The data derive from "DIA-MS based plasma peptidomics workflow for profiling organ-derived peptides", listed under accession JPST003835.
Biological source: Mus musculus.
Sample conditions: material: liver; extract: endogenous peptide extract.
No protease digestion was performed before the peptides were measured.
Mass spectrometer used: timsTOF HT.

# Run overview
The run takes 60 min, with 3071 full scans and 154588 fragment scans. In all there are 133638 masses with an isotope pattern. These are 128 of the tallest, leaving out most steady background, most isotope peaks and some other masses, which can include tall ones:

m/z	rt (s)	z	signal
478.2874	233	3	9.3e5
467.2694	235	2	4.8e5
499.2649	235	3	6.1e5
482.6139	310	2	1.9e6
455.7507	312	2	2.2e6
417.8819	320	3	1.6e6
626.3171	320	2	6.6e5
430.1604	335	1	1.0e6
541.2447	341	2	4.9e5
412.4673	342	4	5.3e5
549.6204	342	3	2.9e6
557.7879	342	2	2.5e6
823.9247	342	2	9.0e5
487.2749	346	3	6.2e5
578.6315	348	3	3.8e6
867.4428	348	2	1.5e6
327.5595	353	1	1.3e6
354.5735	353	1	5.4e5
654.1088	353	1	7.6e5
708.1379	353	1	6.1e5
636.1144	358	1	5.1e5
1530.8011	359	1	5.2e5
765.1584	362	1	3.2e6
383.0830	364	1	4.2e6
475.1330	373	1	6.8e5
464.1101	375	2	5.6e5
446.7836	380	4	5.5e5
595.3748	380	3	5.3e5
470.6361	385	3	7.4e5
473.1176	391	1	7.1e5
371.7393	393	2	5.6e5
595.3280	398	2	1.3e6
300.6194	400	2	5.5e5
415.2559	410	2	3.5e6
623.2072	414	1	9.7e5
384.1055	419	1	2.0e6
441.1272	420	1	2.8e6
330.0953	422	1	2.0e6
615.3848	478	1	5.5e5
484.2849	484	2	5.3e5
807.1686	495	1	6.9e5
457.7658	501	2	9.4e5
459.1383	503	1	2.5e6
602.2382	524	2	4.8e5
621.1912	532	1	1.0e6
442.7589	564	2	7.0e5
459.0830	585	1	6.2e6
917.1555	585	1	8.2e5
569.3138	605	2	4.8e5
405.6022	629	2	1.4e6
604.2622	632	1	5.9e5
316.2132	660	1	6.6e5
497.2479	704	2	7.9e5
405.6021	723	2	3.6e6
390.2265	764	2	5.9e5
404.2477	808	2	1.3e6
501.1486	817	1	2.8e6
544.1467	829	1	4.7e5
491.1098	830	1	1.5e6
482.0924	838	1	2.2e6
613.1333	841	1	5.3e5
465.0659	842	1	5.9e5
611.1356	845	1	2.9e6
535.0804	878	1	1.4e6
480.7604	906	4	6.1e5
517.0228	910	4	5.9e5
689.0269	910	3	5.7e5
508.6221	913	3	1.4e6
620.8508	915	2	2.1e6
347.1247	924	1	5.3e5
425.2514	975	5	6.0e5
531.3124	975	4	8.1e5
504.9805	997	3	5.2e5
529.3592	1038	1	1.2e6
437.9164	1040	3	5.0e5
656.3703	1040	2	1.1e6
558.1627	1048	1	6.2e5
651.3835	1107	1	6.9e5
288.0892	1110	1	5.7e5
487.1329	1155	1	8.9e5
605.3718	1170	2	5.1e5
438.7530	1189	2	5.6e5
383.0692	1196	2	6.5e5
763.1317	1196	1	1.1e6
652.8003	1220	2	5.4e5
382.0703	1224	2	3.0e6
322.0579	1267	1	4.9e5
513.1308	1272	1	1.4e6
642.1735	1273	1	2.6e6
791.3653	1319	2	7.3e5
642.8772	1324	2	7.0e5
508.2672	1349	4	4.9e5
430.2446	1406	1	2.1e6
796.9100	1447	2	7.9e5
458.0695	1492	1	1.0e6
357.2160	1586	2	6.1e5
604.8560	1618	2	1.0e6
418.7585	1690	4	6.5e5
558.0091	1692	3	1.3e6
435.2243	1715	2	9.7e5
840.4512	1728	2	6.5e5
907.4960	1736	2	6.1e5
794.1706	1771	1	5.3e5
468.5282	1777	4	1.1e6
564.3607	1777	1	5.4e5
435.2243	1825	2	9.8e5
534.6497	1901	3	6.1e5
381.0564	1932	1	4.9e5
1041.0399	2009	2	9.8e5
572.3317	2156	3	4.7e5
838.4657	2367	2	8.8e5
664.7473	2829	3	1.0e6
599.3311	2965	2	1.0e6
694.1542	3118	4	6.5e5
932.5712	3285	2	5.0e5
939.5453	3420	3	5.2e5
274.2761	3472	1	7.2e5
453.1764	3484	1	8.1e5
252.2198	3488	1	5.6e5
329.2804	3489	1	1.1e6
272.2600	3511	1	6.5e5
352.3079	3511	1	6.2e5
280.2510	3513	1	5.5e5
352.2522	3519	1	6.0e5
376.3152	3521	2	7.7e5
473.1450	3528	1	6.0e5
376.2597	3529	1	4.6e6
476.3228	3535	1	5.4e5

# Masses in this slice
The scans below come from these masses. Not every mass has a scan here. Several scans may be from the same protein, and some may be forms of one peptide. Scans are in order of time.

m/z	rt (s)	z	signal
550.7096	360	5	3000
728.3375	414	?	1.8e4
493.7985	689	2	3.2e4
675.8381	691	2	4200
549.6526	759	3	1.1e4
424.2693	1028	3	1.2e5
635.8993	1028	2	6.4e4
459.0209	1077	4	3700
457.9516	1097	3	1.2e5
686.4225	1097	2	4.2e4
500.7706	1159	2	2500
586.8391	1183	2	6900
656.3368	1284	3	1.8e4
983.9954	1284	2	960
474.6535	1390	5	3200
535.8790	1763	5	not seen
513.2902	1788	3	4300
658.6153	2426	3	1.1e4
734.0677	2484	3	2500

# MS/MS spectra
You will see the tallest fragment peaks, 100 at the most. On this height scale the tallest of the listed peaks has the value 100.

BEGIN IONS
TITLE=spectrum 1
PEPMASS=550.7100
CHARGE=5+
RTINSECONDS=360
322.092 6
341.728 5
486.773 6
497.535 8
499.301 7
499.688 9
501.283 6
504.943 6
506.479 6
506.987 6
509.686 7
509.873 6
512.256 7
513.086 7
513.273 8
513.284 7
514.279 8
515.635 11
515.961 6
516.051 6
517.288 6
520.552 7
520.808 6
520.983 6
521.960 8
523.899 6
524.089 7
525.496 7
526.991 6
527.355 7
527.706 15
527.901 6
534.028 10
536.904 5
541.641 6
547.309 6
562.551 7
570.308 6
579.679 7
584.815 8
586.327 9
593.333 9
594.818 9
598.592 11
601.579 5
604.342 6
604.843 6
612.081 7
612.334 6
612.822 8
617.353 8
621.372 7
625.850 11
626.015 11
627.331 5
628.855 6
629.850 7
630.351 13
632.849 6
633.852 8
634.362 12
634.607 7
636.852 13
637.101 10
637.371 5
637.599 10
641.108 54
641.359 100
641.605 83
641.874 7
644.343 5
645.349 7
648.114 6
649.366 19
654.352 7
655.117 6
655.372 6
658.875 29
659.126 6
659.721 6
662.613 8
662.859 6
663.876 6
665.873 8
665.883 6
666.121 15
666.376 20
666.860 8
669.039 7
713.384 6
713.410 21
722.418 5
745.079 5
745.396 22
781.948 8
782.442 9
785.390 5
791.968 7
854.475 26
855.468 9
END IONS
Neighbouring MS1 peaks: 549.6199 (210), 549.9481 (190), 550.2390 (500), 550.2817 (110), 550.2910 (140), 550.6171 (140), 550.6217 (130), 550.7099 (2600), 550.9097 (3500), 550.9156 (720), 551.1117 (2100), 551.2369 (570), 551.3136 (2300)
Best match: VAKQRIRMANEKHSKNITQRGNVA
Estimated confidence: 0.90
Alternative assignments: none
Source protein: Stress-associated endoplasmic reticulum protein 1 (Serp1, Q9Z1W5) (or a close relative)
Ions assigned:
ion	m/z
y6	644.34
y7	745.40
y9 2+	486.77
y12 2+	662.86
b11 2+	649.37
b12 2+	713.41
b13 2+	781.95
b15 3+	593.33
b17 3+	669.04
b22 3+	854.48
y6-NH3	627.33
y12-NH3 2+	654.35
parent-NH3 5+	547.31

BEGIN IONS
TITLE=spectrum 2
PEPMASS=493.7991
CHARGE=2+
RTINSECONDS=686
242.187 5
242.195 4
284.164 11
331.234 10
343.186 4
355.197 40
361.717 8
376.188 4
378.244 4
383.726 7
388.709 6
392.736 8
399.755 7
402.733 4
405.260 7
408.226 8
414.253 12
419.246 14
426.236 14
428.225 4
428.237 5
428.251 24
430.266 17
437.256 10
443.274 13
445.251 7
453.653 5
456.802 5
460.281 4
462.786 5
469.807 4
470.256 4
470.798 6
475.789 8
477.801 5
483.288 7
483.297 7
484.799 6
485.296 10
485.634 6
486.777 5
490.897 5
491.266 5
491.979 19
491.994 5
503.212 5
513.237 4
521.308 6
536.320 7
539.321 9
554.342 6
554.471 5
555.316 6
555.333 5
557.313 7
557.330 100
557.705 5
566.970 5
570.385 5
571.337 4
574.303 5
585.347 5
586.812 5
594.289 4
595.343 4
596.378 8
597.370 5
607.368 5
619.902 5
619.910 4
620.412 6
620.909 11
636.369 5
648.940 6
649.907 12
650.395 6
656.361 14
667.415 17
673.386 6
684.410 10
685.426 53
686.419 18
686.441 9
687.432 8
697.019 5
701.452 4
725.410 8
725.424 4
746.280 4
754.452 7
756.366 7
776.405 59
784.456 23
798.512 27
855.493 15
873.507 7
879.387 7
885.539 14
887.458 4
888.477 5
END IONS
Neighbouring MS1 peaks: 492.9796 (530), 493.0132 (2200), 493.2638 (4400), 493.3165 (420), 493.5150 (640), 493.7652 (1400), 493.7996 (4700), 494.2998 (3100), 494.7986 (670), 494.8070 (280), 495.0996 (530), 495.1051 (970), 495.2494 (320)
Best match: TSLKPEKAL
Estimated confidence: 0.99
Alternative assignments: none
Source protein: Retinol dehydrogenase 16 (Rdh16, O54909)
Ions assigned:
ion	m/z
y3	331.23
y4	460.28
y5	557.33
y6	685.43
y7	798.51
y7 2+	399.76
y8	885.54
y8 2+	443.27
b4	430.27
b6	656.36
b7	784.46
b7 2+	392.74
b8	855.49
b8 2+	428.25
y5-H2O	539.32
y6-H2O	667.42
b3-H2O	284.16
b7-H2O 2+	383.73
b8-H2O 2+	419.25
internal KPE	355.20
internal PEKA	426.24

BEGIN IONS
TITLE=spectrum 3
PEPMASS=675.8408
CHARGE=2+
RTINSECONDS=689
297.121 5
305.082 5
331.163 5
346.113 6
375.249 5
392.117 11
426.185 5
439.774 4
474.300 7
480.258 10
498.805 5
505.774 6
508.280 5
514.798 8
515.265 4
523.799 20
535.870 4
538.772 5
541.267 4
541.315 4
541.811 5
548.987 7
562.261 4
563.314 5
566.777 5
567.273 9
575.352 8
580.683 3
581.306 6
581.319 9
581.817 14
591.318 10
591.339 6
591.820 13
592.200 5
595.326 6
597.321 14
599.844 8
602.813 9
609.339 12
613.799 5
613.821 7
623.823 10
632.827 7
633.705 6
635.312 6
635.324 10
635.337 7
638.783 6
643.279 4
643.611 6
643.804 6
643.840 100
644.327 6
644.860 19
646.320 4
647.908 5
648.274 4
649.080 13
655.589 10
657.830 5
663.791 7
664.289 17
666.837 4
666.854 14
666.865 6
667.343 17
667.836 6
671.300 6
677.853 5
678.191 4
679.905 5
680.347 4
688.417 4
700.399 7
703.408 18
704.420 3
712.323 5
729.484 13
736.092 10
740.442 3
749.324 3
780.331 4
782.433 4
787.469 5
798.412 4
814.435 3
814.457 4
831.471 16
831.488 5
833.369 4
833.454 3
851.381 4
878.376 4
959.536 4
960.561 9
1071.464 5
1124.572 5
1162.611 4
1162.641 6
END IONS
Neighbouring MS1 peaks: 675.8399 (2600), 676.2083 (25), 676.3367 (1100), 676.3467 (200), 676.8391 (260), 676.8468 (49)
Best match: [+42.0106]-M[+15.9949]DSKQQTVRLS
Estimated confidence: 0.90
Alternative assignments: none
Source protein: Estradiol 17 beta-dehydrogenase 5 (Akr1c6, P70694)
Ions assigned:
ion	m/z
y4	474.30
y5	575.35
y6	703.41
y7	831.47
y9 2+	523.80
y10 2+	581.32
b2	305.08
b3	392.12
b5	648.27
b9 2+	566.78
y7-NH3	814.44
y9-H2O 2+	514.80
parent-CH4SO 2+	643.84
parent-H2O 2+	666.84

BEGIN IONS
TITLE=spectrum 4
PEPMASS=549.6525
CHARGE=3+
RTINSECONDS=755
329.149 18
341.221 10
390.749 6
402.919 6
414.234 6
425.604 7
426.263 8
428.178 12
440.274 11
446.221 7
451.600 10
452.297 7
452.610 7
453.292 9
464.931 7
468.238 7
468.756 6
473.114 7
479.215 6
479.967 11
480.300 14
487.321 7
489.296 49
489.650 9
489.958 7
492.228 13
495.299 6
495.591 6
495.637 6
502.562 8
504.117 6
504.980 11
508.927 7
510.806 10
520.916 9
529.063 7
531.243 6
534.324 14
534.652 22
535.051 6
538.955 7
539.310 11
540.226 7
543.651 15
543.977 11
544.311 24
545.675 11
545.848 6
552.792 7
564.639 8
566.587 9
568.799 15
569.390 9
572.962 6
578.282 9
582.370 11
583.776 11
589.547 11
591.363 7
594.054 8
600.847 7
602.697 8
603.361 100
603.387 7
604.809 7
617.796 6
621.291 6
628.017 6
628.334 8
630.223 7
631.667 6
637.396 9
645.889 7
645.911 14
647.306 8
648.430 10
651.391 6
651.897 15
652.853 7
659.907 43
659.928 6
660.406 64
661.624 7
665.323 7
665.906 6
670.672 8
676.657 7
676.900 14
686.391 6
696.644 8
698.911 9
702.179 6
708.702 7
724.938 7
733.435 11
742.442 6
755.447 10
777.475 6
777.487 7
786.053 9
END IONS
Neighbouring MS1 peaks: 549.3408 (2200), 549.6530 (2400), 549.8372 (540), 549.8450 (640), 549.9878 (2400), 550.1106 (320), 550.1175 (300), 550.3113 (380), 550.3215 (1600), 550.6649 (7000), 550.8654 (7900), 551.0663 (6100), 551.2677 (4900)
Best match: HLRKLEKDGKIFY
Estimated confidence: 0.99
Alternative assignments: none
Source protein: Endoribonuclease LACTB2 (Lactb2, Q99KR3)
Ions assigned:
ion	m/z
y2	329.15
y11 2+	698.91
y12 2+	755.45
b5	648.43
b6	777.48
b7 2+	453.29
b8 2+	510.81
b9 2+	539.31
b10 2+	603.36
b11 2+	659.91
b12 2+	733.44
b11-NH3 2+	651.39
parent-H2O 3+	543.65
parent-NH3 3+	543.98
internal DGKI	414.23
b11 2+ 13C	660.41

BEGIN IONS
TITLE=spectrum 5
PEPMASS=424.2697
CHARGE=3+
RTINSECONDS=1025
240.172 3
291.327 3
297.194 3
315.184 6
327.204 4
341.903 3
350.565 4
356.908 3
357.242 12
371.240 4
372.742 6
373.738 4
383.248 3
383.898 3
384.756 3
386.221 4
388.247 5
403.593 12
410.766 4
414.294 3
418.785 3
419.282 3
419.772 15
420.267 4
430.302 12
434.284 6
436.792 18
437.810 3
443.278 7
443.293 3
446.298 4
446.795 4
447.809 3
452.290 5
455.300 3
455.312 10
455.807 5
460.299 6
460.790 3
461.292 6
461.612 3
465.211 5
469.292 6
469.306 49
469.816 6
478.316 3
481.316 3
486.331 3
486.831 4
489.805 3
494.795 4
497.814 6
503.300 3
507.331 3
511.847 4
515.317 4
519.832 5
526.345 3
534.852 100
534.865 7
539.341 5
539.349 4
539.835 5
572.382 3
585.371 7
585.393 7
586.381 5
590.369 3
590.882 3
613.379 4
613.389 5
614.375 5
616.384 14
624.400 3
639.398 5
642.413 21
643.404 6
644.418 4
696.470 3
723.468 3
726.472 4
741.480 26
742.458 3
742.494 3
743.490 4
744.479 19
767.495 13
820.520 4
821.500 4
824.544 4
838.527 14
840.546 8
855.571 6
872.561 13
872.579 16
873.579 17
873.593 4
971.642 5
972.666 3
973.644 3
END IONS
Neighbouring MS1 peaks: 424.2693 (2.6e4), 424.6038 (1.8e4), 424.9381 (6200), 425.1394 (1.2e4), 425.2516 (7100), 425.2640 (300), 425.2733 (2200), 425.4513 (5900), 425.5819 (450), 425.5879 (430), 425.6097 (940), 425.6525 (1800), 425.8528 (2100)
Best match: TTPVKKWKAVL
Estimated confidence: 0.99
Alternative assignments: none
Source protein: Endoribonuclease LACTB2 (Lactb2, Q99KR3)
Ions assigned:
ion	m/z
y4	430.30
y5	616.38
y6	744.48
y6 2+	372.74
y7	872.58
y7 2+	436.79
y8	971.64
y8 2+	486.33
y9 2+	534.85
y10 2+	585.37
y9-NH3 2+	526.35
internal WKA	386.22
internal KKW	443.28
internal PVKKW	639.40
internal PVKKWK	767.50
y7 13C	873.58

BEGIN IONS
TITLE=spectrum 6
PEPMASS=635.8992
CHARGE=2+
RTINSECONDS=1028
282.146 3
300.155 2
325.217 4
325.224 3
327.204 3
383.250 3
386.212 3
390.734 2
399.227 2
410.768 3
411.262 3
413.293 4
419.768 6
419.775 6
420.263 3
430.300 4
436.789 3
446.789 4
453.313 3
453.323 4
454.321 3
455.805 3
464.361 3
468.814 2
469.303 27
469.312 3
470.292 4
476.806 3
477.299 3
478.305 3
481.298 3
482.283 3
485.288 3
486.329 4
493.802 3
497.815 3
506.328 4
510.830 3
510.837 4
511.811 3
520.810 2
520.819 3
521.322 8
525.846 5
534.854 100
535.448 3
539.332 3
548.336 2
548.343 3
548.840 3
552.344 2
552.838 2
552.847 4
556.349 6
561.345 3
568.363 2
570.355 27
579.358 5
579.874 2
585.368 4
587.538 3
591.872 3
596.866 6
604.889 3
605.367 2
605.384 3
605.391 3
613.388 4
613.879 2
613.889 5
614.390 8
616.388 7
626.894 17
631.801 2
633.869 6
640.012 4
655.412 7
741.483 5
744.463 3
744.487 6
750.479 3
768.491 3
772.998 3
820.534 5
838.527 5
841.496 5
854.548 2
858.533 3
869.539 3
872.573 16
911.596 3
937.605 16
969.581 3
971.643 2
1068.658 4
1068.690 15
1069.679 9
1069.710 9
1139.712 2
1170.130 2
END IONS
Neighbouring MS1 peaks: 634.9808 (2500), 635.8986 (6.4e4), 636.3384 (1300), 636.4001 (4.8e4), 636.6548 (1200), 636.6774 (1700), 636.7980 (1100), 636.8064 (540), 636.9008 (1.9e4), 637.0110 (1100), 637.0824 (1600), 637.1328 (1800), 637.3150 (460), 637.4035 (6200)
Same neutral mass as scan 5, in a different charge state and at about the same time. Recurring here: scan 5's y5, y6, y7, y7 2+, y8, y8 2+, y9 2+ and y10 2+.
Best match: TTPVKKWKAVL
Estimated confidence: 0.99
Alternative assignments: none
Source protein: Endoribonuclease LACTB2 (Lactb2, Q99KR3)
Ions assigned:
ion	m/z
y4	430.30
y5	616.39
y6	744.49
y7	872.57
y7 2+	436.79
y8	971.64
y8 2+	486.33
y9	1068.69
y9 2+	534.85
y10 2+	585.37
b3	300.16
b4	399.23
b6	655.41
b7	841.50
b8	969.58
b8 2+	485.29
b9 2+	520.82
b10	1139.71
b10 2+	570.36
b3-H2O	282.15
b9-H2O 2+	511.81
b10-H2O 2+	561.35
parent-H2O 2+	626.89
internal PVK	325.22
internal PVKK	453.32

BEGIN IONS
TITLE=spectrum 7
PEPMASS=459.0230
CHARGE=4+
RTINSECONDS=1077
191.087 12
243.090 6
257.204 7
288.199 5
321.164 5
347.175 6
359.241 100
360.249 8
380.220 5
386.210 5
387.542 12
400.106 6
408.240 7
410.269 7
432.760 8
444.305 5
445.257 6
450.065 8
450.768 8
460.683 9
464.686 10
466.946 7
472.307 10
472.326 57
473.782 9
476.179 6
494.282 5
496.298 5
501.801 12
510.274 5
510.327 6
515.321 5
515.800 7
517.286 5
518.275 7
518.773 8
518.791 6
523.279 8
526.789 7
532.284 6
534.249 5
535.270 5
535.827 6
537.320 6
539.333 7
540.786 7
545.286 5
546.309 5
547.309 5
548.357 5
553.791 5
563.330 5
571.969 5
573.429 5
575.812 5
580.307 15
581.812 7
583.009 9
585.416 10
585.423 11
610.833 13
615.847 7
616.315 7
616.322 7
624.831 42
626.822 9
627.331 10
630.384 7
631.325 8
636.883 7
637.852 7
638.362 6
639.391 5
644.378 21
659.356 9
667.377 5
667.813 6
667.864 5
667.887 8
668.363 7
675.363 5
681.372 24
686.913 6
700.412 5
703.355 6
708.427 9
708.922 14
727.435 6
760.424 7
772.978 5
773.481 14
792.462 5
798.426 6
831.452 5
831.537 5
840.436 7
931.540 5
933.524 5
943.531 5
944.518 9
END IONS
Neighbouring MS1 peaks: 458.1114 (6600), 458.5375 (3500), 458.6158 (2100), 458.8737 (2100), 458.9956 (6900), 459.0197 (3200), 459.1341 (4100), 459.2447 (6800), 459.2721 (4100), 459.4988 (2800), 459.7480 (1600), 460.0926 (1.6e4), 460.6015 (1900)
Best match: SMAKKYNRTPALIALR
Estimated confidence: 0.99
Alternative assignments: none
Source protein: Estradiol 17 beta-dehydrogenase 5 (Akr1c6, P70694) (or a close relative)
Ions assigned:
ion	m/z
y3	359.24
y4	472.33
y5	585.42
y11 2+	644.38
y12 2+	708.43
y13 3+	515.32
b5	546.31
b9 2+	540.79
b11 2+	624.83
b12 2+	681.37
b10-H2O 2+	580.31
b11-NH3 2+	616.32
a2	191.09
y12 2+ 13C	708.92

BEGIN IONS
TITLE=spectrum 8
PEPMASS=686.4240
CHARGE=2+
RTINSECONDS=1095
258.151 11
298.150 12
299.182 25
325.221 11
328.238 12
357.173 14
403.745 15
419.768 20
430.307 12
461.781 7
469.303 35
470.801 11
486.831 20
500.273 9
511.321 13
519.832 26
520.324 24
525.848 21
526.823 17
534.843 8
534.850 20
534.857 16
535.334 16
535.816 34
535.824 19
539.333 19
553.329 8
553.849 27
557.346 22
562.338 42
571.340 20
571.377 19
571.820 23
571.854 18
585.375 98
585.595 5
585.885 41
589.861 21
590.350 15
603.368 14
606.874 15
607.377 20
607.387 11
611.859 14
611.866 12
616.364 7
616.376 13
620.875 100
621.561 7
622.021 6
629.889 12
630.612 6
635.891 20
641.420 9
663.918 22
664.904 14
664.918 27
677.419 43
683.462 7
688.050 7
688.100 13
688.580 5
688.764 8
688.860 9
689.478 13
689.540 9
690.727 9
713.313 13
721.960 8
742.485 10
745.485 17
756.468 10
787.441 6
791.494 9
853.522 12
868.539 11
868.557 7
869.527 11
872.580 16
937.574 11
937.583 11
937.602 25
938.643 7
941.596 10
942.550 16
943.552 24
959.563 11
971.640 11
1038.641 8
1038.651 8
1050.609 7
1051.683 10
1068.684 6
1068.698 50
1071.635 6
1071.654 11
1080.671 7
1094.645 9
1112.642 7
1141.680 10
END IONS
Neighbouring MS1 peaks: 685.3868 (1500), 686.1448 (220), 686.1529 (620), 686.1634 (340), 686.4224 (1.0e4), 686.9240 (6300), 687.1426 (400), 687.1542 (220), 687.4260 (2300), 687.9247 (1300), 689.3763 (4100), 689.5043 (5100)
Relative to scan 5, the neutral mass is about 101.05 Da heavier. Shared peaks include scan 5's y4, y5, y7, y8, y9 2+ and y10 2+.
Best match: TTTPVKKWKAVL
Estimated confidence: 0.99
Alternative assignments: none
Source protein: Endoribonuclease LACTB2 (Lactb2, Q99KR3)
Ions assigned:
ion	m/z
y4	430.31
y5	616.38
y7	872.58
y8	971.64
y9	1068.70
y9 2+	534.85
y10 2+	585.38
y11 2+	635.89
b5	500.27
b7	756.47
b8	942.55
b9 2+	535.82
b10	1141.68
b10 2+	571.34
b11 2+	620.88
y9-NH3	1051.68
b9-H2O 2+	526.82
b10-H2O 2+	562.34
b11-H2O 2+	611.87
parent-H2O 2+	677.42
internal KKWK	571.38

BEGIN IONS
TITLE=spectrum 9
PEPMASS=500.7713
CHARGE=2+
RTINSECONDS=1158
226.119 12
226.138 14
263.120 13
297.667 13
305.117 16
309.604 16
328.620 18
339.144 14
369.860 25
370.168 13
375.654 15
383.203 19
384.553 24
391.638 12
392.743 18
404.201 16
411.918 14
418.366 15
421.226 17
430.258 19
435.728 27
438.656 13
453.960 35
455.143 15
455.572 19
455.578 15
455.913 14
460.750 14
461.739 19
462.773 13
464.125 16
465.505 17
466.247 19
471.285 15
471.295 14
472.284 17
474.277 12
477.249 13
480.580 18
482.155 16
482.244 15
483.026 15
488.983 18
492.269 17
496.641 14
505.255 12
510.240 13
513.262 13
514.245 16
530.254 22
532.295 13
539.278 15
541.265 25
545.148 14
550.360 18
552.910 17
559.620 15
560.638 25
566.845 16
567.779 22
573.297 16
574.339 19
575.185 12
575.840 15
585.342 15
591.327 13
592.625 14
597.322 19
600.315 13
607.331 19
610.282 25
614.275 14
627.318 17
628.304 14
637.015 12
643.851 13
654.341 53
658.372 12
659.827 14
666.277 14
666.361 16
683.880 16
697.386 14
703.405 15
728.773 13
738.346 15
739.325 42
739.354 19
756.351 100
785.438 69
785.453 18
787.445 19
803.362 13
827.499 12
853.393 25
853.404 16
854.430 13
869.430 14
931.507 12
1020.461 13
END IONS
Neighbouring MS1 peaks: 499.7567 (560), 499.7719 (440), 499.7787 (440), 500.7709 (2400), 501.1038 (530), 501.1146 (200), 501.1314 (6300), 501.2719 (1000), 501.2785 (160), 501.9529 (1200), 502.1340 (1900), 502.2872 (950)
Best match: TNGKEPELL
Estimated confidence: 0.99
Alternative assignments: none
Source protein: Large ribosomal subunit protein eL21 (Rpl21, O09167)
Ions assigned:
ion	m/z
y4	471.29
y5	600.32
y7	785.44
b5	530.25
b6	627.32
b7	756.35
b8	869.43
b4-H2O	383.20
b6-NH3	610.28
b7-H2O	738.35
b7-NH3	739.33
b7-NH3 2+	370.17

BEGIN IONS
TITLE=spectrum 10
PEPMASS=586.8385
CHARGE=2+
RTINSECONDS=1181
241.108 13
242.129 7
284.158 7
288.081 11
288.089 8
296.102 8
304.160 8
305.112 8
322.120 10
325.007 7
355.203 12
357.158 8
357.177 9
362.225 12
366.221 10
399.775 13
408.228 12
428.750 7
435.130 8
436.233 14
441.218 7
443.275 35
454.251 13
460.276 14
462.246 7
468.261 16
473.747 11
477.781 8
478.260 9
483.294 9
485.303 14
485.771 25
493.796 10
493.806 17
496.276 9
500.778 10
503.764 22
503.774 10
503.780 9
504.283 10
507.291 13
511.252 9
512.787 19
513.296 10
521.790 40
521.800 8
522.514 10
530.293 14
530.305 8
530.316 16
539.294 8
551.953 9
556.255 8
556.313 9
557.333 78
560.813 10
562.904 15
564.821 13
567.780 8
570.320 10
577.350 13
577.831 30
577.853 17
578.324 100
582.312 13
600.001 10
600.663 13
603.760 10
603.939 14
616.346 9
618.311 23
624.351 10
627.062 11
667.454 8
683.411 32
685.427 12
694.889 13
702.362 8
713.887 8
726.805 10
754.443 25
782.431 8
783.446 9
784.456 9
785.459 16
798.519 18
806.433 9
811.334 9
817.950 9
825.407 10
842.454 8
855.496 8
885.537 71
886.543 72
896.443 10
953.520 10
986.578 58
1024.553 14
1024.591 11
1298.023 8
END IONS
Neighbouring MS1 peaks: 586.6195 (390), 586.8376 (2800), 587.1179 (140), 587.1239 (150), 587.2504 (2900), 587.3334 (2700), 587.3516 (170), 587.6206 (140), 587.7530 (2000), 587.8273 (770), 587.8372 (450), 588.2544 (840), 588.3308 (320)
Compared with scan 2, this peptide measures about 186.08 Da heavier. Shared peaks include that scan's y4, y5, y6, y7, y8 and y8 2+. Moved by the same mass, divided by the ion's charge: that scan's b4 to 616.35 (b5 here), b6 to 842.45 (b7 here), b7 2+ to 485.77 (b8 2+ here).
Best match: WTSLKPEKAL
Estimated confidence: 0.99
Alternative assignments: none
Source protein: Retinol dehydrogenase 16 (Rdh16, O54909)
Ions assigned:
ion	m/z
y4	460.28
y5	557.33
y6	685.43
y7	798.52
y8	885.54
y8 2+	443.28
y9	986.58
y9 2+	493.80
b5	616.35
b7	842.45
b8 2+	485.77
b3-H2O	357.16
b7-NH3	825.41
b8-NH3	953.52
b9-NH3	1024.55
parent-H2O 2+	577.83
parent-NH3 2+	578.32
internal KPEK	483.29
y8 13C	886.54

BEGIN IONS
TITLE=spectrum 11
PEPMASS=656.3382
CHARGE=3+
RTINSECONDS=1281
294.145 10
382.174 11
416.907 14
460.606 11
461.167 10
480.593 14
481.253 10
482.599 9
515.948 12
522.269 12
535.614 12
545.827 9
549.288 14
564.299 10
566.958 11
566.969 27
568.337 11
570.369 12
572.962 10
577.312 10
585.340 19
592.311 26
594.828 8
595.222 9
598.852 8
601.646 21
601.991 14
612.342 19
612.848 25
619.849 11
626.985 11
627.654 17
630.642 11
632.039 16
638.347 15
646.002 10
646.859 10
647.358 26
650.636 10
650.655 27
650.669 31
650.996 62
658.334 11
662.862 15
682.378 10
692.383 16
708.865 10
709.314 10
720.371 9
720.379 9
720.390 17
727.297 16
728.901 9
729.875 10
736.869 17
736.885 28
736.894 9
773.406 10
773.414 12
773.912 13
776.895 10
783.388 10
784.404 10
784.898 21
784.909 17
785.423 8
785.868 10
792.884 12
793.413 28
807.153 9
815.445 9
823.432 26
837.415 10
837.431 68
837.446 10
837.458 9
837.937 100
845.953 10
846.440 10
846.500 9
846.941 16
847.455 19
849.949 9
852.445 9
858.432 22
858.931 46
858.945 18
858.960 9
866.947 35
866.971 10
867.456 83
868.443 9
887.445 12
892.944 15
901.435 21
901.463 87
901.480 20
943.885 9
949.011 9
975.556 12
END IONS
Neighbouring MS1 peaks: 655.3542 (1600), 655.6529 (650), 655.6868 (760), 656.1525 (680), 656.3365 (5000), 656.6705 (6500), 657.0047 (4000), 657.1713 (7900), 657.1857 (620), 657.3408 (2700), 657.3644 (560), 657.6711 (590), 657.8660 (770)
Best match: AYFIGLKRHHTGYEQF
Estimated confidence: 0.90
Alternative assignments: none
Source protein: Lysosome-associated membrane glycoprotein 2 (Lamp2, P17047)
Ions assigned:
ion	m/z
y2	294.15
y12 2+	736.87
y13 2+	793.41
y14 2+	866.95
b3	382.17
b10 2+	612.34
b11 2+	662.86
b14 2+	837.43
b15 2+	901.46
y6-NH3	727.30
y13-H2O 2+	784.40
y13-NH3 2+	784.90
y14-NH3 2+	858.43
b6-H2O	647.36
b12-H2O 2+	682.38
b15-NH3 2+	892.94
parent-NH3 3+	650.66
b10 2+ 13C	612.85
y13-H2O 2+ 13C	784.91
b14 2+ 13C	837.94

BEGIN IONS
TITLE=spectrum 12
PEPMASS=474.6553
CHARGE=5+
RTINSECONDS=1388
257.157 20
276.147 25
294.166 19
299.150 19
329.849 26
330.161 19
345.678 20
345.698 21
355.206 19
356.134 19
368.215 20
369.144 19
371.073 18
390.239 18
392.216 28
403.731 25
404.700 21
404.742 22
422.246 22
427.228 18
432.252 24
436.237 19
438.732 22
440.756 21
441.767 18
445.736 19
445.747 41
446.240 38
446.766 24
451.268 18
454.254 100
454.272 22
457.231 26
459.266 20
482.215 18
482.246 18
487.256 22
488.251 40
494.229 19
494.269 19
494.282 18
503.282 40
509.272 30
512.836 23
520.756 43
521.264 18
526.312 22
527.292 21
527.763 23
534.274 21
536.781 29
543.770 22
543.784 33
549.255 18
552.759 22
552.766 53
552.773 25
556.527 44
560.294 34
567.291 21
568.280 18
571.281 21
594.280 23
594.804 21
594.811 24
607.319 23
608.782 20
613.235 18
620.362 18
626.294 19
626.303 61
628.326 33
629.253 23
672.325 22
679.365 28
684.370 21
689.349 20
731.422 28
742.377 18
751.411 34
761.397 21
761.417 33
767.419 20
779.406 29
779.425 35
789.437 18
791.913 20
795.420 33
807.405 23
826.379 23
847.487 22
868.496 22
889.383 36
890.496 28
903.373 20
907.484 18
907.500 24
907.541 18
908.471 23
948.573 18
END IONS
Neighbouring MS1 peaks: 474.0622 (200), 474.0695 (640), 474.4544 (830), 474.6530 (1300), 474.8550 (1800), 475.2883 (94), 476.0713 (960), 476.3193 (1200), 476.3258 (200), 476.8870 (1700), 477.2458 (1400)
Best match: no reliable match

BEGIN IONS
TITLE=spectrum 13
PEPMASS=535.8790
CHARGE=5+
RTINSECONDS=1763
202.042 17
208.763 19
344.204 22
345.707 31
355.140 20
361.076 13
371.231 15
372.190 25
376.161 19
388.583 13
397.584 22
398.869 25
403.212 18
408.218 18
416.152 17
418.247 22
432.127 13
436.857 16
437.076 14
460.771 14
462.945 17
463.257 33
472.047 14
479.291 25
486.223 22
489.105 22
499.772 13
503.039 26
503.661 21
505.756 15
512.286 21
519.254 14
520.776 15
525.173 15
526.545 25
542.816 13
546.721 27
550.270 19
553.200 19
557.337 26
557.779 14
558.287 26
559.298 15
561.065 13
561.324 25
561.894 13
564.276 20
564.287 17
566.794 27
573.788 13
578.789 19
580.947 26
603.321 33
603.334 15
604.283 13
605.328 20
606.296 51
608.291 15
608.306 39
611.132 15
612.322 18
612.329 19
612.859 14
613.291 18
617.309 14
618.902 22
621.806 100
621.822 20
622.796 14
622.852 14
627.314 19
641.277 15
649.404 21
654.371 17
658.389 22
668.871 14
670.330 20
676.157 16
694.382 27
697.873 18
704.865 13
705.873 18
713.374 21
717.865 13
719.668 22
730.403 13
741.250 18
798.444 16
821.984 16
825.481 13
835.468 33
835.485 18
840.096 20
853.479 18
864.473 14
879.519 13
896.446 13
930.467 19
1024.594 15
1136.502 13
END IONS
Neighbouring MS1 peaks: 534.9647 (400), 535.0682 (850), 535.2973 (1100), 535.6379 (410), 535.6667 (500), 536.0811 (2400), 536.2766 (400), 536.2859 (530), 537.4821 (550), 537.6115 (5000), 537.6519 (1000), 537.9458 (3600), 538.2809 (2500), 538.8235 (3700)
Best match: STHNKQRFDQPLEASTWLKNFK
Estimated confidence: 0.90
Alternative assignments: none
Source protein: Small ribosomal subunit protein mS29 (Dap3, Q9ER88)
Ions assigned:
ion	m/z
y3	408.22
y5	649.40
y6	835.49
y6 2+	418.25
y8 2+	512.29
y10 2+	612.32
y11 2+	668.87
b9 2+	557.78
b9 3+	372.19
b10 2+	621.81
b11 2+	670.33
y10-H2O 2+	603.32
b5-H2O	550.27
b10-NH3 2+	613.29
b12-H2O 2+	717.87

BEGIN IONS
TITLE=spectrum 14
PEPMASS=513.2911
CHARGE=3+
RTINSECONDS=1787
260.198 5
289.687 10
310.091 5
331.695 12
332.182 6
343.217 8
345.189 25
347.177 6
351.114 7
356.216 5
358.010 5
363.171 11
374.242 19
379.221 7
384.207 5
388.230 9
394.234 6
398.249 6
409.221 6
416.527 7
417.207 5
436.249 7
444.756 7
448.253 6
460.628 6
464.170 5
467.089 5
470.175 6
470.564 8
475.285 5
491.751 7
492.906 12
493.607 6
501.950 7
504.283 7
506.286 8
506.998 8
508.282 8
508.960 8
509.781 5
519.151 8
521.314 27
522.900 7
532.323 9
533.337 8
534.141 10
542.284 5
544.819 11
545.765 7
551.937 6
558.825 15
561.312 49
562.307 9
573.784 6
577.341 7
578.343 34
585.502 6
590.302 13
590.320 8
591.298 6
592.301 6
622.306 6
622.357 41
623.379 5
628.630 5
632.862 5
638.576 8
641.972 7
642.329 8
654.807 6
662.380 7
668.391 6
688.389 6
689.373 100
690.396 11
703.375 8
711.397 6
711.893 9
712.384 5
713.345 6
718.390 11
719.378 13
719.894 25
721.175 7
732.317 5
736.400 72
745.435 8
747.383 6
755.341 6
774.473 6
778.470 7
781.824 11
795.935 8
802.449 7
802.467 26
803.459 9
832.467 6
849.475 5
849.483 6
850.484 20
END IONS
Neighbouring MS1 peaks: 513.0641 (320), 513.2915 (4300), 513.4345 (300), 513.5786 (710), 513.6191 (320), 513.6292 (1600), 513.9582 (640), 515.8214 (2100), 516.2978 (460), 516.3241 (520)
Best match: VSRAFQINTFNLK
Estimated confidence: 0.99
Alternative assignments: none
Source protein: Lysosome-associated membrane glycoprotein 2 (Lamp2, P17047)
Ions assigned:
ion	m/z
y2	260.20
y3	374.24
y4	521.31
y5	622.36
y6	736.40
y7	849.48
y12 2+	719.89
b5	561.31
b6	689.37
b6 2+	345.19
b7	802.45
y4-NH3	504.28
y6-H2O	718.39
y6-NH3	719.38
y7-NH3	832.47

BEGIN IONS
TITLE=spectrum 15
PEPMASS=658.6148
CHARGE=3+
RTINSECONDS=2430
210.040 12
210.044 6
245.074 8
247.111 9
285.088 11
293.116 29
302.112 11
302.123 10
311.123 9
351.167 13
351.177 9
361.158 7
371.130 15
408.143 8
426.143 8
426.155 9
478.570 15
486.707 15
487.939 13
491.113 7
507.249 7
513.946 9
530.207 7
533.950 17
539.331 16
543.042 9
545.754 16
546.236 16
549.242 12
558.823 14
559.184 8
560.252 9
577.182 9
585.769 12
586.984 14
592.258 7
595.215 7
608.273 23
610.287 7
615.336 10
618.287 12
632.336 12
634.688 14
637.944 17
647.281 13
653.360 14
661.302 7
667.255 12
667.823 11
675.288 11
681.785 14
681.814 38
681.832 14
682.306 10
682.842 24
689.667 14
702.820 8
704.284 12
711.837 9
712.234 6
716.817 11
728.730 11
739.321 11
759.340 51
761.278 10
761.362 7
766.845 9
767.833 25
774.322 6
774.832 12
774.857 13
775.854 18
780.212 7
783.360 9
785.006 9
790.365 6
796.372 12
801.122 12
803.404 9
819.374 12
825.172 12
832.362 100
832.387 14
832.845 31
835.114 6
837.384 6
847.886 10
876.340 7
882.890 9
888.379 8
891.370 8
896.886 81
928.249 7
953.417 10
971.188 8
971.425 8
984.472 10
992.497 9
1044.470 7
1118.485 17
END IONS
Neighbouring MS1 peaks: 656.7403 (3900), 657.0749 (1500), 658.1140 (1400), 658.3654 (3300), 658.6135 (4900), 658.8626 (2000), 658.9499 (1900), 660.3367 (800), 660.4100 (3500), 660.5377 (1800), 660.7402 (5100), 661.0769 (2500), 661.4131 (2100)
Best match: GSSFKDHPDFPFWDEY
Estimated confidence: 0.99
Alternative assignments: none
Source protein: Estradiol 17 beta-dehydrogenase 5 (Akr1c6, P70694)
Ions assigned:
ion	m/z
y2	311.12
y3	426.16
b5	507.25
b7	759.34
b9	971.43
b10	1118.49
b11 2+	608.27
b12 2+	681.81
b13 2+	774.86
b14 2+	832.36
b15 2+	896.89
y2-H2O	293.12
y3-H2O	408.14
b9-H2O	953.42
b15-NH3 2+	888.38
internal PFWD	546.24

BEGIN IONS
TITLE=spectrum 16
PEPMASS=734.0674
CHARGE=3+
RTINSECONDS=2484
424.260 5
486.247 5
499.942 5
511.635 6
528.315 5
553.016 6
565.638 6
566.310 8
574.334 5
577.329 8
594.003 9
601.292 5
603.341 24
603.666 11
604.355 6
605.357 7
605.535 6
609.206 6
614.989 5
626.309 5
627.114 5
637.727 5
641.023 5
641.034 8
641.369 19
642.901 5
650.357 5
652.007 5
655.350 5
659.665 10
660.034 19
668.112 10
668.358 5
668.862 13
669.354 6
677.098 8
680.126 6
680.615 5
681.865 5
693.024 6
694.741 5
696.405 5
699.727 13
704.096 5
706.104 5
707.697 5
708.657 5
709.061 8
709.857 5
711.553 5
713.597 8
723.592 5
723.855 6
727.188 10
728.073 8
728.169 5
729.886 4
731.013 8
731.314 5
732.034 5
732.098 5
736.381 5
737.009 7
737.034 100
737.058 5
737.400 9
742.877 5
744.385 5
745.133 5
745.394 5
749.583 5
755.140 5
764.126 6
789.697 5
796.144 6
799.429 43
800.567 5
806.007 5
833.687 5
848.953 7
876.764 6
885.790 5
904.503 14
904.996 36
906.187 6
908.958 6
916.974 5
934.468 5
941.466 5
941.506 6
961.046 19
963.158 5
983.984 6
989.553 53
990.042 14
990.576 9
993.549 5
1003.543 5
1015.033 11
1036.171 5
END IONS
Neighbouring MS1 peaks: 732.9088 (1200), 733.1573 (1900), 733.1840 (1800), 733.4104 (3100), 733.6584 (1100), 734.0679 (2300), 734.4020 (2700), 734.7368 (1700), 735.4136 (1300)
Best match: SKQQTVRLSDGHFIPILGFG
Estimated confidence: 0.90
Alternative assignments: none
Source protein: Estradiol 17 beta-dehydrogenase 5 (Akr1c6, P70694)
Ions assigned:
ion	m/z
y6	603.34
b12 2+	669.35
b13 2+	742.88
b14 2+	799.43
b16 2+	904.50
b17 2+	961.05
b18 2+	989.55
b6-NH3	655.35
parent-H2O 3+	728.07

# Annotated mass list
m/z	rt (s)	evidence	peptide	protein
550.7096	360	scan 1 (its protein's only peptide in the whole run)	VAKQRIRMANEKHSKNITQRGNVA	Serp1 (or a close relative) (rests on one peptide)
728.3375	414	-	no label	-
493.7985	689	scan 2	TSLKPEKAL	Rdh16
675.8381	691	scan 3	[+42.0106]-M[+15.9949]DSKQQTVRLS	Akr1c6
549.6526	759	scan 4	HLRKLEKDGKIFY	Lactb2
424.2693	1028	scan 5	TTPVKKWKAVL	Lactb2
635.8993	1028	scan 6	TTPVKKWKAVL	Lactb2
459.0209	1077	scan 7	SMAKKYNRTPALIALR	Akr1c6 (or a close relative)
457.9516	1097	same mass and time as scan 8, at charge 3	TTTPVKKWKAVL	Lactb2
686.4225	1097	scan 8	TTTPVKKWKAVL	Lactb2
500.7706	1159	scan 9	TNGKEPELL	Rpl21
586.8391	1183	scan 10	WTSLKPEKAL	Rdh16
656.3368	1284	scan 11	AYFIGLKRHHTGYEQF	Lamp2
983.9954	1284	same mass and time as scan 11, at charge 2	AYFIGLKRHHTGYEQF	Lamp2
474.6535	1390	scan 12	no label	-
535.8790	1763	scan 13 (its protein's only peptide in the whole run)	STHNKQRFDQPLEASTWLKNFK	Dap3 (rests on one peptide)
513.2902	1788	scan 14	VSRAFQINTFNLK	Lamp2
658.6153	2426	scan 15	GSSFKDHPDFPFWDEY	Akr1c6
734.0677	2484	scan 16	SKQQTVRLSDGHFIPILGFG	Akr1c6

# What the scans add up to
- Scans 2 and 10: 2 peptides of Retinol dehydrogenase 16 (Rdh16, O54909). These scans cover residues 308-317 of its 317 residues.
- Scans 3, 7, 15 and 16: 4 peptides of Estradiol 17 beta-dehydrogenase 5 (Akr1c6, P70694). These scans cover residues 1-22, 243-258 and 308-323 of its 323 residues. 1 of the peptides could also come from a close relative.
- Scans 4, 5, 6 and 8: 3 peptides of Endoribonuclease LACTB2 (Lactb2, Q99KR3). These scans cover residues 264-288 of its 288 residues.
- Scans 11 and 14: 2 peptides of Lysosome-associated membrane glycoprotein 2 (Lamp2, P17047). These scans cover residues 344-356 and 400-415 of its 415 residues.